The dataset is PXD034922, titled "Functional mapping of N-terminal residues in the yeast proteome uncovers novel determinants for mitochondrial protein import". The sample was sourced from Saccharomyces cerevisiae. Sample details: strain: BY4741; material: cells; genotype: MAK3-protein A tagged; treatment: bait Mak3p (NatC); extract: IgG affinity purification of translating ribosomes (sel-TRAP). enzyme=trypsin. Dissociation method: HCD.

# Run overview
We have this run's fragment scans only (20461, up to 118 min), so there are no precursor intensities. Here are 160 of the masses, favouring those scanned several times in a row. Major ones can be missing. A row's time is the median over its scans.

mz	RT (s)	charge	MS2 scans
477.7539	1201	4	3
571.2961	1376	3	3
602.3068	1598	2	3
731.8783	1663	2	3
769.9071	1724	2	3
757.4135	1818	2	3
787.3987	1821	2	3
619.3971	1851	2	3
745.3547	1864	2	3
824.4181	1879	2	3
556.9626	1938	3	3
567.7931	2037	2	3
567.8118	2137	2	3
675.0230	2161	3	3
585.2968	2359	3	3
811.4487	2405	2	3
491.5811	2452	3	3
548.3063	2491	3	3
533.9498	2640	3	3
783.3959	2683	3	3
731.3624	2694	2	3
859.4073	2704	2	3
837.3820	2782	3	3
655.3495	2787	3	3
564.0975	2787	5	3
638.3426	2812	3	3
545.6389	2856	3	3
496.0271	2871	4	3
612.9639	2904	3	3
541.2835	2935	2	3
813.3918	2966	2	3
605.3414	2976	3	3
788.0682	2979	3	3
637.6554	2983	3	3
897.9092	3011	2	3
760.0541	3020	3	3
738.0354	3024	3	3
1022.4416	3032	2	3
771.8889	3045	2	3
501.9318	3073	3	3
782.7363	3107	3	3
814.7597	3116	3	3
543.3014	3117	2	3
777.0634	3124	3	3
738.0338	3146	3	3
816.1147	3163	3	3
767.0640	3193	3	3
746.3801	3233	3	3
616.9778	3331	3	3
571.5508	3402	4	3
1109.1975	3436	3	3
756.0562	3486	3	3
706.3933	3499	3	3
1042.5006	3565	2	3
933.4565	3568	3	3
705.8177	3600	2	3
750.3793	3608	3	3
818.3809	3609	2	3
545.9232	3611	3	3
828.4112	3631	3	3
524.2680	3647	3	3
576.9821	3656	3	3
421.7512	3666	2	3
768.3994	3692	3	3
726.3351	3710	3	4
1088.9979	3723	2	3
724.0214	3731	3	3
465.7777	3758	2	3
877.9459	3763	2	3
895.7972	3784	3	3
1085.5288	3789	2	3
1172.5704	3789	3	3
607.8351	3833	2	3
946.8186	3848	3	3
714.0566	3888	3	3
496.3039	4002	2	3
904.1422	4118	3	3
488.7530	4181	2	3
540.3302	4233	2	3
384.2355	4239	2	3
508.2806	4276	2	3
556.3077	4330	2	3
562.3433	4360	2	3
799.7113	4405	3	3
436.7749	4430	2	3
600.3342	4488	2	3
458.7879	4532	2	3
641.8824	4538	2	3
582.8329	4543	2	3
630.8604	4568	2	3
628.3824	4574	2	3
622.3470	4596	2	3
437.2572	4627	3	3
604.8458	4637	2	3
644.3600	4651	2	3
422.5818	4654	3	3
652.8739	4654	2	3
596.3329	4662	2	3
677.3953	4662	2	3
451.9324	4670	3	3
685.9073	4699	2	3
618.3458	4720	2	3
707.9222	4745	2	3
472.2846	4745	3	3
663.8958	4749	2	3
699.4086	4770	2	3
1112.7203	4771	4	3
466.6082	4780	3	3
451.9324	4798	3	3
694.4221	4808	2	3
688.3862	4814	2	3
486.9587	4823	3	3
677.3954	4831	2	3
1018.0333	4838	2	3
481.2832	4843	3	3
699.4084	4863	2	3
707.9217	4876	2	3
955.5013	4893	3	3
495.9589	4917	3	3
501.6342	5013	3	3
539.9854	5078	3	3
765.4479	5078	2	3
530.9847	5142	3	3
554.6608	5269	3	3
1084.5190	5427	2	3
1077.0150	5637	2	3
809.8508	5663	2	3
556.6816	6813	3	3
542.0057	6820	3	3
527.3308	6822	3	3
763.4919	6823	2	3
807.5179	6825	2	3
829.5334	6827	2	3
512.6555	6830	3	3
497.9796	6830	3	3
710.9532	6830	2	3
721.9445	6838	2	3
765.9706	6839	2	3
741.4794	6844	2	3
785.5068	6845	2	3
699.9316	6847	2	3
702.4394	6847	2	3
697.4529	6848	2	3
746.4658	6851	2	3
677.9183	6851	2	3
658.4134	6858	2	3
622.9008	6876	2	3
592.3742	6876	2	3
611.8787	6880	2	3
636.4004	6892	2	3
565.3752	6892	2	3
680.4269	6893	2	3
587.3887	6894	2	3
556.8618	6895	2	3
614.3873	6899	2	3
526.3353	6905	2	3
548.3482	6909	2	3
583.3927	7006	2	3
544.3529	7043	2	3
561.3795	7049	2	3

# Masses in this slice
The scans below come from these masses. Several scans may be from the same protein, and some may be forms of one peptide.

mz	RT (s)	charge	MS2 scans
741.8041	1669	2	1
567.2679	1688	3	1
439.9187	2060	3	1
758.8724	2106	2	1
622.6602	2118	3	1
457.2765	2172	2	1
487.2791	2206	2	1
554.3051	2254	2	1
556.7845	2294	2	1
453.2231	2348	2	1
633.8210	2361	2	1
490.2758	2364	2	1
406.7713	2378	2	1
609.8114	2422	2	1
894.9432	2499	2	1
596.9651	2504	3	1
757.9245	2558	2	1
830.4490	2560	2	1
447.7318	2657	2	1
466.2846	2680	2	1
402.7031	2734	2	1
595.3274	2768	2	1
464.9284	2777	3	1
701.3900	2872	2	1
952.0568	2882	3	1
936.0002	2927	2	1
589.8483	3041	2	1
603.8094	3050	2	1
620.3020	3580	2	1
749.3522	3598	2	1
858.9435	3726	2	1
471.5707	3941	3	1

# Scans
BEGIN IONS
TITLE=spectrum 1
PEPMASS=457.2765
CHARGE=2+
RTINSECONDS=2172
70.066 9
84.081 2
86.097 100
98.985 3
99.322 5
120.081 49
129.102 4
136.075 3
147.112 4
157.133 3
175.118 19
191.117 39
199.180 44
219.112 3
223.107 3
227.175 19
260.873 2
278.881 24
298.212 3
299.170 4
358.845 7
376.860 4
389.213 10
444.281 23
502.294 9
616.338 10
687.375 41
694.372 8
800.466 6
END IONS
Annotated peaks:
175.118,y1+
389.213,y3+
502.294,y4+
616.338,y5+
687.375,y6+
800.466,y7+
227.175,b2+
298.212,b3+
199.180,a2+
299.170,int LAN
86.097,L/I immonium
ID: LLANLVDR
Estimated probability: 0.99
Could also be: none
From: DNA polymerase alpha catalytic subunit A (POL1, P13382)

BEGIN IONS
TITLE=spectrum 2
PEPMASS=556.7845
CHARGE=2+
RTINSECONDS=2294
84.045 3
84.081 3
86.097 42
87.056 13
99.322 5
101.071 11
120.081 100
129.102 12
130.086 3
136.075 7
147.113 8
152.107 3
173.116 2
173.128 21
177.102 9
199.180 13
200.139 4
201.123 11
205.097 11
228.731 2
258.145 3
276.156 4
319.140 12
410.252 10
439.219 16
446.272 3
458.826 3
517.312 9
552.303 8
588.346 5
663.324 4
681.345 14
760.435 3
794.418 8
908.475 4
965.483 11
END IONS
Annotated peaks:
147.113,y1+
276.156,y2+
439.219,y3+
552.303,y4+
681.345,y5+
908.475,y7+
205.097,b2+
319.140,b3+
129.102,y1-H2O+
130.086,y1-NH3+
258.145,y2-H2O+
177.102,a2+
84.045,E-H2O immonium
84.081,K-NH3 immonium
86.097,L/I immonium
87.056,N immonium
120.081,F immonium
136.075,Y immonium
ID: FGNIEIYEK
Estimated probability: 0.99
Could also be: none
From: Mannan polymerase II complex ANP1 subunit (ANP1, P32629)

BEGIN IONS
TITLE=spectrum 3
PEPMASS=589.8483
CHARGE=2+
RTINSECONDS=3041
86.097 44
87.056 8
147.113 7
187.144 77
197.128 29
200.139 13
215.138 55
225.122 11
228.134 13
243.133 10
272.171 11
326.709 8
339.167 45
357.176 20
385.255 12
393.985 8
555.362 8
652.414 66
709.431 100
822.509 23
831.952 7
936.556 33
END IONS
Annotated peaks:
272.171,y2+
385.255,y3+
555.362,y5+
652.414,y6+
326.709,y6++
709.431,y7+
822.509,y8+
936.556,y9+
243.133,b2+
357.176,b3+
225.122,b2-H2O+
339.167,b3-H2O+
215.138,a2+
200.139,int IN-CO
228.134,int IN
86.097,L/I immonium
87.056,N immonium
ID: EINLGPGILPR
Estimated probability: 0.99
Could also be: none
From: 2-oxoglutarate dehydrogenase, mitochondrial (KGD1, P20967)

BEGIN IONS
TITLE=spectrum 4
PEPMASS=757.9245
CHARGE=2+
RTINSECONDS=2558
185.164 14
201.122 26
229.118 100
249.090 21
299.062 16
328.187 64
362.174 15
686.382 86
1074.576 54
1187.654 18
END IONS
Annotated peaks:
686.382,y7+
1074.576,y11+
1187.654,y12+
229.118,b2+
328.187,b3+
201.122,a2+
ID: VEVISSTLPNTGIGK
Estimated probability: 0.90
Could also be: none
From: SED5-binding protein 2 (SFB2, P53953)

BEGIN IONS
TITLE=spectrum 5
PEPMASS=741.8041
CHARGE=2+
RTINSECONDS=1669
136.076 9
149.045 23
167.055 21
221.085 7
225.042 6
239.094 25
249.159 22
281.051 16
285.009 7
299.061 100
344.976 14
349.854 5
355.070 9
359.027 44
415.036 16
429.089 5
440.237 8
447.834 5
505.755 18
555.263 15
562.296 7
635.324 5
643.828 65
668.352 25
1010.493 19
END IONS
Annotated peaks: no ion series assigned
ID: no confident match

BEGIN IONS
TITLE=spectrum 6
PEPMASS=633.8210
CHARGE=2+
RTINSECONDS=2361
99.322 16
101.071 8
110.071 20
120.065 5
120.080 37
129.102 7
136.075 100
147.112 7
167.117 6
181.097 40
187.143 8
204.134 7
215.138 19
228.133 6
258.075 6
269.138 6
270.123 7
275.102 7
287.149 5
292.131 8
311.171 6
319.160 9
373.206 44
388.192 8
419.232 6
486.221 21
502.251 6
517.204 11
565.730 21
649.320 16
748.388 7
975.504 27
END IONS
Annotated peaks:
147.112,y1+
373.206,y3+
502.251,y4+
649.320,y5+
748.388,y6+
975.504,y9+
292.131,b2+
129.102,y1-H2O+
275.102,b2-NH3+
228.133,int GGL
101.071,Q immonium
120.080,F immonium
136.075,Y immonium
ID: YQGGLVFEPEK
Estimated probability: 0.99
Could also be: none
From: DNA polymerase alpha catalytic subunit A (POL1, P13382)

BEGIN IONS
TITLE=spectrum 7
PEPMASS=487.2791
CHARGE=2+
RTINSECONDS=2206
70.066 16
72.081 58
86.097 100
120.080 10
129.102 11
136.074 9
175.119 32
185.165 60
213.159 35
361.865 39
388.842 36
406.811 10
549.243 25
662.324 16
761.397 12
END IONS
Annotated peaks:
175.119,y1+
549.243,y4+
662.324,y5+
761.397,y6+
213.159,b2+
185.165,a2+
72.081,V immonium
86.097,L/I immonium
ID: VLVIQMDR
Estimated probability: 0.99
Could also be: none
From: Transposon Ty1-ER1 Gag-Pol polyprotein (TY1B-ER1, Q03612) (or a close relative)

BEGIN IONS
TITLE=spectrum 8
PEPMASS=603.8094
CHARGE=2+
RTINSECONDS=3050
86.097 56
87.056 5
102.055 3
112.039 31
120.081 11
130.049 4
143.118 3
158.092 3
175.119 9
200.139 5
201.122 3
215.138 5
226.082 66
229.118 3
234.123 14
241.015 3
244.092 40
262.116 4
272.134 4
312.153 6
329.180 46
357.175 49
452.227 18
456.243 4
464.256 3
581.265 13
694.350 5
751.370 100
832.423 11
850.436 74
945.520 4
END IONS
Annotated peaks:
175.119,y1+
452.227,y3+
581.265,y4+
694.350,y5+
751.370,y6+
850.436,y7+
130.049,b1+
244.092,b2+
357.175,b3+
456.243,b4+
158.092,y1-NH3+
272.134,y2-NH3+
832.423,y7-H2O+
226.082,b2-H2O+
102.055,a1+
329.180,a3+
86.097,L/I immonium
87.056,N immonium
ID: [Acetyl]-SNIVGIEYNR
Estimated probability: 0.99
Could also be: none
From: DNA-directed RNA polymerases I and III subunit RPAC1 (RPC40, P07703)

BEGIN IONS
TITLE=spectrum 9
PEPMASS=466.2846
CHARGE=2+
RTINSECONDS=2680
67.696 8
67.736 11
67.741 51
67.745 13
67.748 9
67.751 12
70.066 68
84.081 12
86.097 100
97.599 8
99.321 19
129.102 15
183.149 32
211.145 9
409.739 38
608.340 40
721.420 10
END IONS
Annotated peaks:
608.340,y5+
721.420,y6+
409.739,y7++
211.145,b2+
129.102,y1-H2O+
183.149,a2+
70.066,P immonium
84.081,K-NH3 immonium
86.097,L/I immonium
ID: IPIFNSLK
Estimated probability: 0.90
Could also be: none
From: Telomere length regulator protein RIF1 (RIF1, P29539)

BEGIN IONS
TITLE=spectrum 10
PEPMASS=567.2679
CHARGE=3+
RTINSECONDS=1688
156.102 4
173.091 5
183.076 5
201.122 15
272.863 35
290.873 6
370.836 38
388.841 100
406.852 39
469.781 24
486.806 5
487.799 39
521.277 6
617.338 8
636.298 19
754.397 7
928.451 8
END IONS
Annotated peaks:
617.338,y5+
754.397,y6+
521.277,y9++
636.298,y11++
183.076,b2-H2O+
173.091,a2+
ID: EADIDDLSSHSQNLR
Estimated probability: 0.90
Could also be: none
From: Target of rapamycin complex 1 subunit TCO89 (TCO89, Q08921)

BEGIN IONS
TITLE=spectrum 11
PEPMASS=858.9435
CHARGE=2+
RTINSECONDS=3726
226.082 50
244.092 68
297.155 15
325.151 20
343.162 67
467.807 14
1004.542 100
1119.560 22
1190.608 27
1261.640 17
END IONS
Annotated peaks:
1004.542,y9+
1119.560,y10+
1190.608,y11+
1261.640,y12+
244.092,b2+
343.162,b3+
226.082,b2-H2O+
325.151,b3-H2O+
ID: ENVLAADPLSNDALFK
Estimated probability: 0.90
Could also be: none
From: Ribosome biogenesis protein BRX1 (BRX1, Q08235)

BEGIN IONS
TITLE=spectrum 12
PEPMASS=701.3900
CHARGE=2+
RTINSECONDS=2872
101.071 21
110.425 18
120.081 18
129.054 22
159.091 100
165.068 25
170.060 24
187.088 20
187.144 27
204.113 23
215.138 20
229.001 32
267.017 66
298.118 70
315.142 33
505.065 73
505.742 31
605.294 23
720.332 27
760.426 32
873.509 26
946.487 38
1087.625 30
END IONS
Annotated peaks:
760.426,y7+
873.509,y8+
1087.625,y10+
315.142,b2+
298.118,b2-NH3+
101.071,Q immonium
159.091,W immonium
ID: WQTLIEANVTVK
Estimated probability: 0.90
Could also be: none
From: Small ribosomal subunit protein eS1A (RPS1A, P33442) (or a close relative)

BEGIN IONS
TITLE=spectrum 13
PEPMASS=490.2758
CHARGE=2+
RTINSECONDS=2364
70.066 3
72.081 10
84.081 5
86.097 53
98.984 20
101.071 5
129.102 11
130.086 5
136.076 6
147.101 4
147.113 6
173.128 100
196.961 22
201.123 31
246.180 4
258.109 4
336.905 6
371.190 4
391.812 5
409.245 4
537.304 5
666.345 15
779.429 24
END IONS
Annotated peaks:
147.113,y1+
246.180,y2+
409.245,y3+
537.304,y4+
666.345,y5+
779.429,y6+
201.123,b2+
129.102,y1-H2O+
130.086,y1-NH3+
173.128,a2+
258.109,int EQ
371.190,int LEQ
72.081,V immonium
84.081,K-NH3 immonium
86.097,L/I immonium
101.071,Q immonium
136.076,Y immonium
ID: SLLEQYVK
Estimated probability: 0.99
Could also be: none
From: Pre-mRNA-processing factor 19 (PRP19, P32523)

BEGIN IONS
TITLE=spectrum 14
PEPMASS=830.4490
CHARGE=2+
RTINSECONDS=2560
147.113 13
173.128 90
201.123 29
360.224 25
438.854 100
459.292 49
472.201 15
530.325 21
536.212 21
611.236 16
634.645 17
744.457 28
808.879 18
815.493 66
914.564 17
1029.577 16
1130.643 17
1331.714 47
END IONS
Annotated peaks:
147.113,y1+
360.224,y3+
459.292,y4+
530.325,y5+
744.457,y7+
815.493,y8+
914.564,y9+
1130.643,y11+
1331.714,y13+
201.123,b2+
173.128,a2+
ID: SLQSNTDVATLAVNVK
Estimated probability: 0.99
Could also be: none
From: DNA polymerase alpha catalytic subunit A (POL1, P13382)

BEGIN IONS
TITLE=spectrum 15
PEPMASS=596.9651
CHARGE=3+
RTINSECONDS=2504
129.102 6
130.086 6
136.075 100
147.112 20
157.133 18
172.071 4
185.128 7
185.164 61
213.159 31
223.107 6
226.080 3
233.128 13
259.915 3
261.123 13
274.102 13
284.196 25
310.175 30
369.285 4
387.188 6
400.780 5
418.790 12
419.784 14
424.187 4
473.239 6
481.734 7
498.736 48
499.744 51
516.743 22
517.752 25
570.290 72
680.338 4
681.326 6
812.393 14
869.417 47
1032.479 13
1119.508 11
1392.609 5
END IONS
Annotated peaks:
147.112,y1+
310.175,y2+
473.239,y3+
570.290,y4+
812.393,y6+
869.417,y7+
1032.479,y8+
516.743,y8++
1119.508,y9+
1392.609,y12+
213.159,b2+
284.196,b3+
129.102,y1-H2O+
130.086,y1-NH3+
681.326,y5-NH3+
185.164,a2+
157.133,int AI-CO
172.071,int GN
185.128,int AI
233.128,int PY-CO
261.123,int PY
274.102,int SDA
387.188,int AISD
424.187,int PYY
136.075,Y immonium
ID: LVAISDASYGNQPYYK
Estimated probability: 0.50
Could also be: IVAISDASYGNQPYYK (prob. 0.50)
From: Transposon Ty1-ER1 Gag-Pol polyprotein (TY1B-ER1, Q03612) (or a close relative)

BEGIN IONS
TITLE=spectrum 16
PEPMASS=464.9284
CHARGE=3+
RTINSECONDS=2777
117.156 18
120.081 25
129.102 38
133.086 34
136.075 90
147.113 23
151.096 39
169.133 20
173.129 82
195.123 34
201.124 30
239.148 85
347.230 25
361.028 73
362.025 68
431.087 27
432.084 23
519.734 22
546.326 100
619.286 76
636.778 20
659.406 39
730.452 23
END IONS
Annotated peaks:
147.113,y1+
347.230,y3+
546.326,y5+
659.406,y6+
730.452,y7+
201.124,b2+
129.102,y1-H2O+
173.129,a2+
136.075,Y immonium
ID: TVVAEYAIAQSLK
Estimated probability: 0.99
Could also be: none
From: ATP-dependent RNA helicase DOB1 (MTR4, P47047)

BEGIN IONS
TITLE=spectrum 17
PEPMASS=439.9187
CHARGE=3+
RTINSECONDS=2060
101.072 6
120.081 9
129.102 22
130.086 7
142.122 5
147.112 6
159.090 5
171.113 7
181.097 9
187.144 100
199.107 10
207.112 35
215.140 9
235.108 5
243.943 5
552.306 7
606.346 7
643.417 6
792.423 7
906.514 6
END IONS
Annotated peaks:
147.112,y1+
606.346,y5+
792.423,y6+
552.306,y9++
215.140,b2+
129.102,y1-H2O+
130.086,y1-NH3+
187.144,a2+
171.113,int PT-CO
181.097,int PT-H2O
199.107,int PT
159.090,W immonium
ID: TIPTLWETTKK
Estimated probability: 0.90
Could also be: none
From: Probable mannosyltransferase KTR3 (KTR3, P38130)

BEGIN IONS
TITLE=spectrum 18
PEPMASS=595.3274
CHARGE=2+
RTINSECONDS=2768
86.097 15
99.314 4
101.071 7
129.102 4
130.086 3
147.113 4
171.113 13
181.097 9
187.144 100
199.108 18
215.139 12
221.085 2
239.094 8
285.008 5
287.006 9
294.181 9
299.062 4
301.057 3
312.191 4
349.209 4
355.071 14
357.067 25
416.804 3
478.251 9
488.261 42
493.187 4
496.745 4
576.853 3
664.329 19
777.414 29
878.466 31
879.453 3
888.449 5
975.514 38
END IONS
Compared with scan 17, this peptide measures about 128.09 Da lighter. The peaks in common include that scan's b2+ and y1+. Moved by the same mass, divided by the ion's charge: scan 17's y5+ to 478.251 (y4+ here), y6+ to 664.329 (y5+ here), y9++ to 488.261 (y8++ here).
Annotated peaks:
147.113,y1+
349.209,y3+
478.251,y4+
664.329,y5+
777.414,y6+
878.466,y7+
975.514,y8+
488.261,y8++
215.139,b2+
312.191,b3+
129.102,y1-H2O+
130.086,y1-NH3+
294.181,b3-H2O+
187.144,a2+
171.113,int PT-CO
181.097,int PT-H2O
199.108,int PT
86.097,L/I immonium
ID: TIPTLWETTK
Estimated probability: 0.99
Could also be: none
From: Probable mannosyltransferase KTR3 (KTR3, P38130)

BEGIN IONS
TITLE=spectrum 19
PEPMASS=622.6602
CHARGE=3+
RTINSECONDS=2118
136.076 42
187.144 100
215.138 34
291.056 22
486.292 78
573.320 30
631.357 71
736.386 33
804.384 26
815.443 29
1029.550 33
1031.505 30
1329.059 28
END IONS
Annotated peaks:
486.292,y4+
573.320,y5+
736.386,y6+
631.357,b5+
815.443,b7+
1031.505,b9+
187.144,int LT-CO
215.138,int LT
136.076,Y immonium
ID: YRPLTPSSEVYSPIEK
Estimated probability: 0.90
Could also be: none
From: Exosome complex exonuclease RRP6 (RRP6, Q12149)

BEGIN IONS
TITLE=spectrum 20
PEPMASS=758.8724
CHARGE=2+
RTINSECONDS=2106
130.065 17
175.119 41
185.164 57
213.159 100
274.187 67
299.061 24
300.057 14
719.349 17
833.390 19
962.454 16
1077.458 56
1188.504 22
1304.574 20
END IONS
Annotated peaks:
175.119,y1+
719.349,y6+
833.390,y7+
1077.458,y9+
1304.574,y11+
213.159,b2+
185.164,a2+
ID: VLVQDENGLNEMR
Estimated probability: 0.99
Could also be: none
From: Serine/threonine-protein kinase AKL1 (AKL1, P38080)

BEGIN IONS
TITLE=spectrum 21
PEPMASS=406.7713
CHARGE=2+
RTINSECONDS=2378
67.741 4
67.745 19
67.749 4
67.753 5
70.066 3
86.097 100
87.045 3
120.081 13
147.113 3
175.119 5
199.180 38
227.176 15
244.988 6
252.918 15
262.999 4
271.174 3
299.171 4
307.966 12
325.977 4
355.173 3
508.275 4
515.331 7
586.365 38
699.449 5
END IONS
Annotated peaks:
175.119,y1+
515.331,y4+
586.365,y5+
699.449,y6+
227.176,b2+
271.174,y2-NH3+
199.180,a2+
299.171,int LAN
86.097,L/I immonium
ID: LLANLIR
Estimated probability: 0.95
Could also be: none
From: Exosome complex exonuclease RRP6 (RRP6, Q12149)

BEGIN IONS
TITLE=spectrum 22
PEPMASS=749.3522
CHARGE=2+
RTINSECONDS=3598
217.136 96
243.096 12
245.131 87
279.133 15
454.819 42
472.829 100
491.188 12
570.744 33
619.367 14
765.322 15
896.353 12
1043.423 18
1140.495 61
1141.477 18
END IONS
Annotated peaks:
765.322,y7+
896.353,y8+
1043.423,y9+
1140.495,y10+
570.744,y10++
245.131,b2+
217.136,a2+
ID: MLLPFMDESSAEK
Estimated probability: 0.90
Could also be: none
From: rDNA transcriptional regulator POL5 (POL5, P39985)

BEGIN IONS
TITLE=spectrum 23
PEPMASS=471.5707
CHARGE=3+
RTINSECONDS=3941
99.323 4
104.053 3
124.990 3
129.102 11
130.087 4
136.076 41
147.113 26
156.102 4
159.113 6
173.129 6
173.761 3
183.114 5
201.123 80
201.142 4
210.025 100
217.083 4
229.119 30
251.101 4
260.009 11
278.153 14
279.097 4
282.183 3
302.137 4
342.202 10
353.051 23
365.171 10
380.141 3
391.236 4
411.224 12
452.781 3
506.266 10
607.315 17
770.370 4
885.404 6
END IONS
Annotated peaks:
147.113,y1+
278.153,y2+
391.236,y3+
506.266,y4+
607.315,y5+
770.370,y6+
885.404,y7+
229.119,b2+
342.202,b3+
129.102,y1-H2O+
130.087,y1-NH3+
411.224,b4-H2O+
201.123,a2+
217.083,int TD
251.101,int DY-CO
279.097,int DY
302.137,int SVD
104.053,M immonium
136.076,Y immonium
ID: DILSVDYTDIMK
Estimated probability: 0.99
Could also be: none
From: Transposon Ty1-ER1 Gag-Pol polyprotein (TY1B-ER1, Q03612) (or a close relative)

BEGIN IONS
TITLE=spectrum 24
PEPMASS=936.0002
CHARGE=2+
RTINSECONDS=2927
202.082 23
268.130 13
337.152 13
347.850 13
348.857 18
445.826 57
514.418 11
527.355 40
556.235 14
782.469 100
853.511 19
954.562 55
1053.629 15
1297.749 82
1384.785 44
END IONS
Annotated peaks:
527.355,y5+
782.469,y8+
853.511,y9+
954.562,y10+
1053.629,y11+
1297.749,y13+
1384.785,y14+
202.082,b2+
556.235,b6-H2O+
ID: SNPSTSPFVTAPGTPIGIK
Estimated probability: 0.90
Could also be: none
From: DNA polymerase alpha catalytic subunit A (POL1, P13382)

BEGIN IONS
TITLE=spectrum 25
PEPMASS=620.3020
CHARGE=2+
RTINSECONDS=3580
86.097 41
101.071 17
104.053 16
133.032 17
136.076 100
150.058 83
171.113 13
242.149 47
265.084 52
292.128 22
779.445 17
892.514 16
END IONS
Annotated peaks:
150.058,y1+
265.084,y2+
171.113,b2+
242.149,b3+
292.128,int YQ
86.097,L/I immonium
101.071,Q immonium
104.053,M immonium
136.076,Y immonium
ID: VAAVETLYQDM
Estimated probability: 0.70
Could also be: none
From: Large ribosomal subunit protein eL20A (RPL20A, P0CX23), if the peptide is right

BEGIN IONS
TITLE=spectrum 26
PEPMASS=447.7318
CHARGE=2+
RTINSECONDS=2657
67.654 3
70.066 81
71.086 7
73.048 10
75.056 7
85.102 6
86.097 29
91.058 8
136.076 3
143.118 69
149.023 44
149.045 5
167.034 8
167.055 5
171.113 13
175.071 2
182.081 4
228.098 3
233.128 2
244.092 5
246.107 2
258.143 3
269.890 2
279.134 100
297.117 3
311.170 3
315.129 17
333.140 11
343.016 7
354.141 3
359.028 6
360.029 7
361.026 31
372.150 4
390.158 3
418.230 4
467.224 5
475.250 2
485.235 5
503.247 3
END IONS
Annotated peaks:
182.081,y1+
279.134,y2+
171.113,b2+
258.143,b3+
503.247,b6+
485.235,b6-H2O+
143.118,a2+
475.250,a6+
175.071,int SS
228.098,int SSA-H2O
246.107,int SSA
333.140,int SSSA
70.066,P immonium
86.097,L/I immonium
136.076,Y immonium
ID: GISSSAIPY
Estimated probability: 0.98
Could also be: none
From: Small ribosomal subunit protein uS15 (RPS13, P05756)

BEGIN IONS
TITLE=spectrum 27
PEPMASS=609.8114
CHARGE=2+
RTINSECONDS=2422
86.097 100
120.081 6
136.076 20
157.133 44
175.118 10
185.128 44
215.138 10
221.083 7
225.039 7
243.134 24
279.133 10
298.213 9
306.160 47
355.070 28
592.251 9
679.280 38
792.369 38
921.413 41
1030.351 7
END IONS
Annotated peaks:
175.118,y1+
306.160,y2+
592.251,y5+
679.280,y6+
792.369,y7+
921.413,y8+
185.128,b2+
298.213,b3+
157.133,a2+
215.138,int IE-CO
243.134,int IE
86.097,L/I immonium
ID: ALIELSNGDMR
Estimated probability: 0.99
Could also be: none
From: Replication factor C subunit 3 (RFC3, P38629)

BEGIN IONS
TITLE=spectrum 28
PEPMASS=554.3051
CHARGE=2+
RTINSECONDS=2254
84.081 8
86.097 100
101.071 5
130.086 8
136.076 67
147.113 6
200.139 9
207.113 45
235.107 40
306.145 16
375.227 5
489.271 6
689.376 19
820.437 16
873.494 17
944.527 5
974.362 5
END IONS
Annotated peaks:
147.113,y1+
375.227,y3+
489.271,y4+
689.376,y6+
873.494,y8+
944.527,y9+
235.107,b2+
306.145,b3+
130.086,y1-NH3+
207.113,a2+
84.081,K-NH3 immonium
86.097,L/I immonium
136.076,Y immonium
ID: YAALTVNLDK
Estimated probability: 0.99
Could also be: none
From: DNA polymerase alpha catalytic subunit A (POL1, P13382)

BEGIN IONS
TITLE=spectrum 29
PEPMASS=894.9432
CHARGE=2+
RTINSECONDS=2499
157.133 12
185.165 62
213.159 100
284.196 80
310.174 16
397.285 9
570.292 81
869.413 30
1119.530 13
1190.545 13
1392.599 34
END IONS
Annotated peaks:
310.174,y2+
570.292,y4+
869.413,y7+
1190.545,y10+
1392.599,y12+
213.159,b2+
284.196,b3+
397.285,b4+
185.165,a2+
ID: LVAISDASYGNQPYYK
Estimated probability: 0.50
Could also be: IVAISDASYGNQPYYK (prob. 0.50)
From: Transposon Ty1-ER1 Gag-Pol polyprotein (TY1B-ER1, Q03612) (or a close relative)

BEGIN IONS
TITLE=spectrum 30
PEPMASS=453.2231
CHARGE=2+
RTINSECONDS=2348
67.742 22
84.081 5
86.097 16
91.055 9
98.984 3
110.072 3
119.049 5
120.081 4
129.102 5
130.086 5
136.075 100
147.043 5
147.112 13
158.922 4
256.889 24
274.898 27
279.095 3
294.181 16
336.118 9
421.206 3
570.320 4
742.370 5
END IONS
Annotated peaks:
147.112,y1+
294.181,y2+
742.370,y6+
336.118,b3+
129.102,y1-H2O+
130.086,y1-NH3+
279.095,int DY
84.081,K-NH3 immonium
86.097,L/I immonium
120.081,F immonium
136.075,Y immonium
ID: YGDYLFK
Estimated probability: 0.98
Could also be: none
From: E3 ubiquitin-protein ligase PEP5 (PEP5, P12868)

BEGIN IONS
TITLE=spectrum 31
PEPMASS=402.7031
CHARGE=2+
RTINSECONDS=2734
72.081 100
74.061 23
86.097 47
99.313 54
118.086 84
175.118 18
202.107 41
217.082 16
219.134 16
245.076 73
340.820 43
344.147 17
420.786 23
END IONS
Annotated peaks:
118.086,y1+
219.134,y2+
245.076,b2+
344.147,b3+
217.082,a2+
72.081,V immonium
74.061,T immonium
86.097,L/I immonium
ID: DEVLETV
Estimated probability: 0.95
Could also be: none
From: Small ribosomal subunit protein eS1A (RPS1A, P33442) (or a close relative)

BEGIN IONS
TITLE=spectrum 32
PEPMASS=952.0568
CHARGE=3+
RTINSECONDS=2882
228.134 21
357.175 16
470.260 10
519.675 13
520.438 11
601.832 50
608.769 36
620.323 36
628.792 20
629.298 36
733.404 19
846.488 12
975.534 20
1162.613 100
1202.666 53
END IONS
Annotated peaks: no ion series assigned
ID: none found

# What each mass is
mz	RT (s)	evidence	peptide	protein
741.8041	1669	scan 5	unknown	-
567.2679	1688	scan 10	EADIDDLSSHSQNLR	TCO89
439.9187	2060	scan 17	TIPTLWETTKK	KTR3
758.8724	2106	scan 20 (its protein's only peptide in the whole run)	VLVQDENGLNEMR	AKL1 (rests on one peptide)
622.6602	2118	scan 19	YRPLTPSSEVYSPIEK	RRP6
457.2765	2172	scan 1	LLANLVDR	POL1
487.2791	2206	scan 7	VLVIQMDR	TY1B-ER1 (or a close relative)
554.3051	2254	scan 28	YAALTVNLDK	POL1
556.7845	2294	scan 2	FGNIEIYEK	ANP1
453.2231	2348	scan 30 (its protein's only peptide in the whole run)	YGDYLFK	PEP5 (rests on one peptide)
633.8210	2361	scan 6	YQGGLVFEPEK	POL1
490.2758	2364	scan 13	SLLEQYVK	PRP19
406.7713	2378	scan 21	LLANLIR	RRP6
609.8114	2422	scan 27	ALIELSNGDMR	RFC3
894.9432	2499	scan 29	LVAISDASYGNQPYYK (I or L uncertain)	TY1B-ER1 (or a close relative)
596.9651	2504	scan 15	LVAISDASYGNQPYYK (I or L uncertain)	TY1B-ER1 (or a close relative)
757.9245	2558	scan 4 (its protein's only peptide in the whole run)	VEVISSTLPNTGIGK	SFB2 (rests on one peptide)
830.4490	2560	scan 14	SLQSNTDVATLAVNVK	POL1
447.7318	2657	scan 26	GISSSAIPY	RPS13
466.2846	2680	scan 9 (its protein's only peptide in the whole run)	IPIFNSLK	RIF1 (rests on one peptide)
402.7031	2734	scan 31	DEVLETV	RPS1A (or a close relative)
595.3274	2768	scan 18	TIPTLWETTK	KTR3
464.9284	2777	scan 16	TVVAEYAIAQSLK	MTR4
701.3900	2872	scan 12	WQTLIEANVTVK	RPS1A (or a close relative)
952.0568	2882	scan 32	unknown	-
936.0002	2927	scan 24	SNPSTSPFVTAPGTPIGIK	POL1
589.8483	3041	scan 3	EINLGPGILPR	KGD1
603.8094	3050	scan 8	[Acetyl]-SNIVGIEYNR	RPC40
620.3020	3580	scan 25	VAAVETLYQDM (uncertain)	RPL20A, if the peptide is right
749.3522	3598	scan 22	MLLPFMDESSAEK	POL5
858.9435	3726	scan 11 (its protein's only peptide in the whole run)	ENVLAADPLSNDALFK	BRX1 (rests on one peptide)
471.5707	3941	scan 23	DILSVDYTDIMK	TY1B-ER1 (or a close relative)

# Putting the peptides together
- Scans 1, 6, 14, 24 and 28: 5 peptides of DNA polymerase alpha catalytic subunit A (POL1, P13382). These scans cover residues 300-318, 325-340, 843-853, 909-916 and 1049-1058 of its 1468 residues.
- Scans 7, 15, 23 and 29: 3 peptides of Transposon Ty1-ER1 Gag-Pol polyprotein (TY1B-ER1, Q03612). These scans cover residues 239-250, 730-737 and 1605-1620 of its 1755 residues. Each could also come from a close relative.
- Scans 12 and 31: 2 peptides of Small ribosomal subunit protein eS1A (RPS1A, P33442). These scans cover residues 117-128 and 249-255 of its 255 residues. Each could also come from a close relative.
- Scans 17 and 18: 2 peptides of Probable mannosyltransferase KTR3 (KTR3, P38130). These scans cover residues 249-259 of its 404 residues.
- Scans 19 and 21: 2 peptides of Exosome complex exonuclease RRP6 (RRP6, Q12149). These scans cover residues 406-421 and 500-506 of its 733 residues.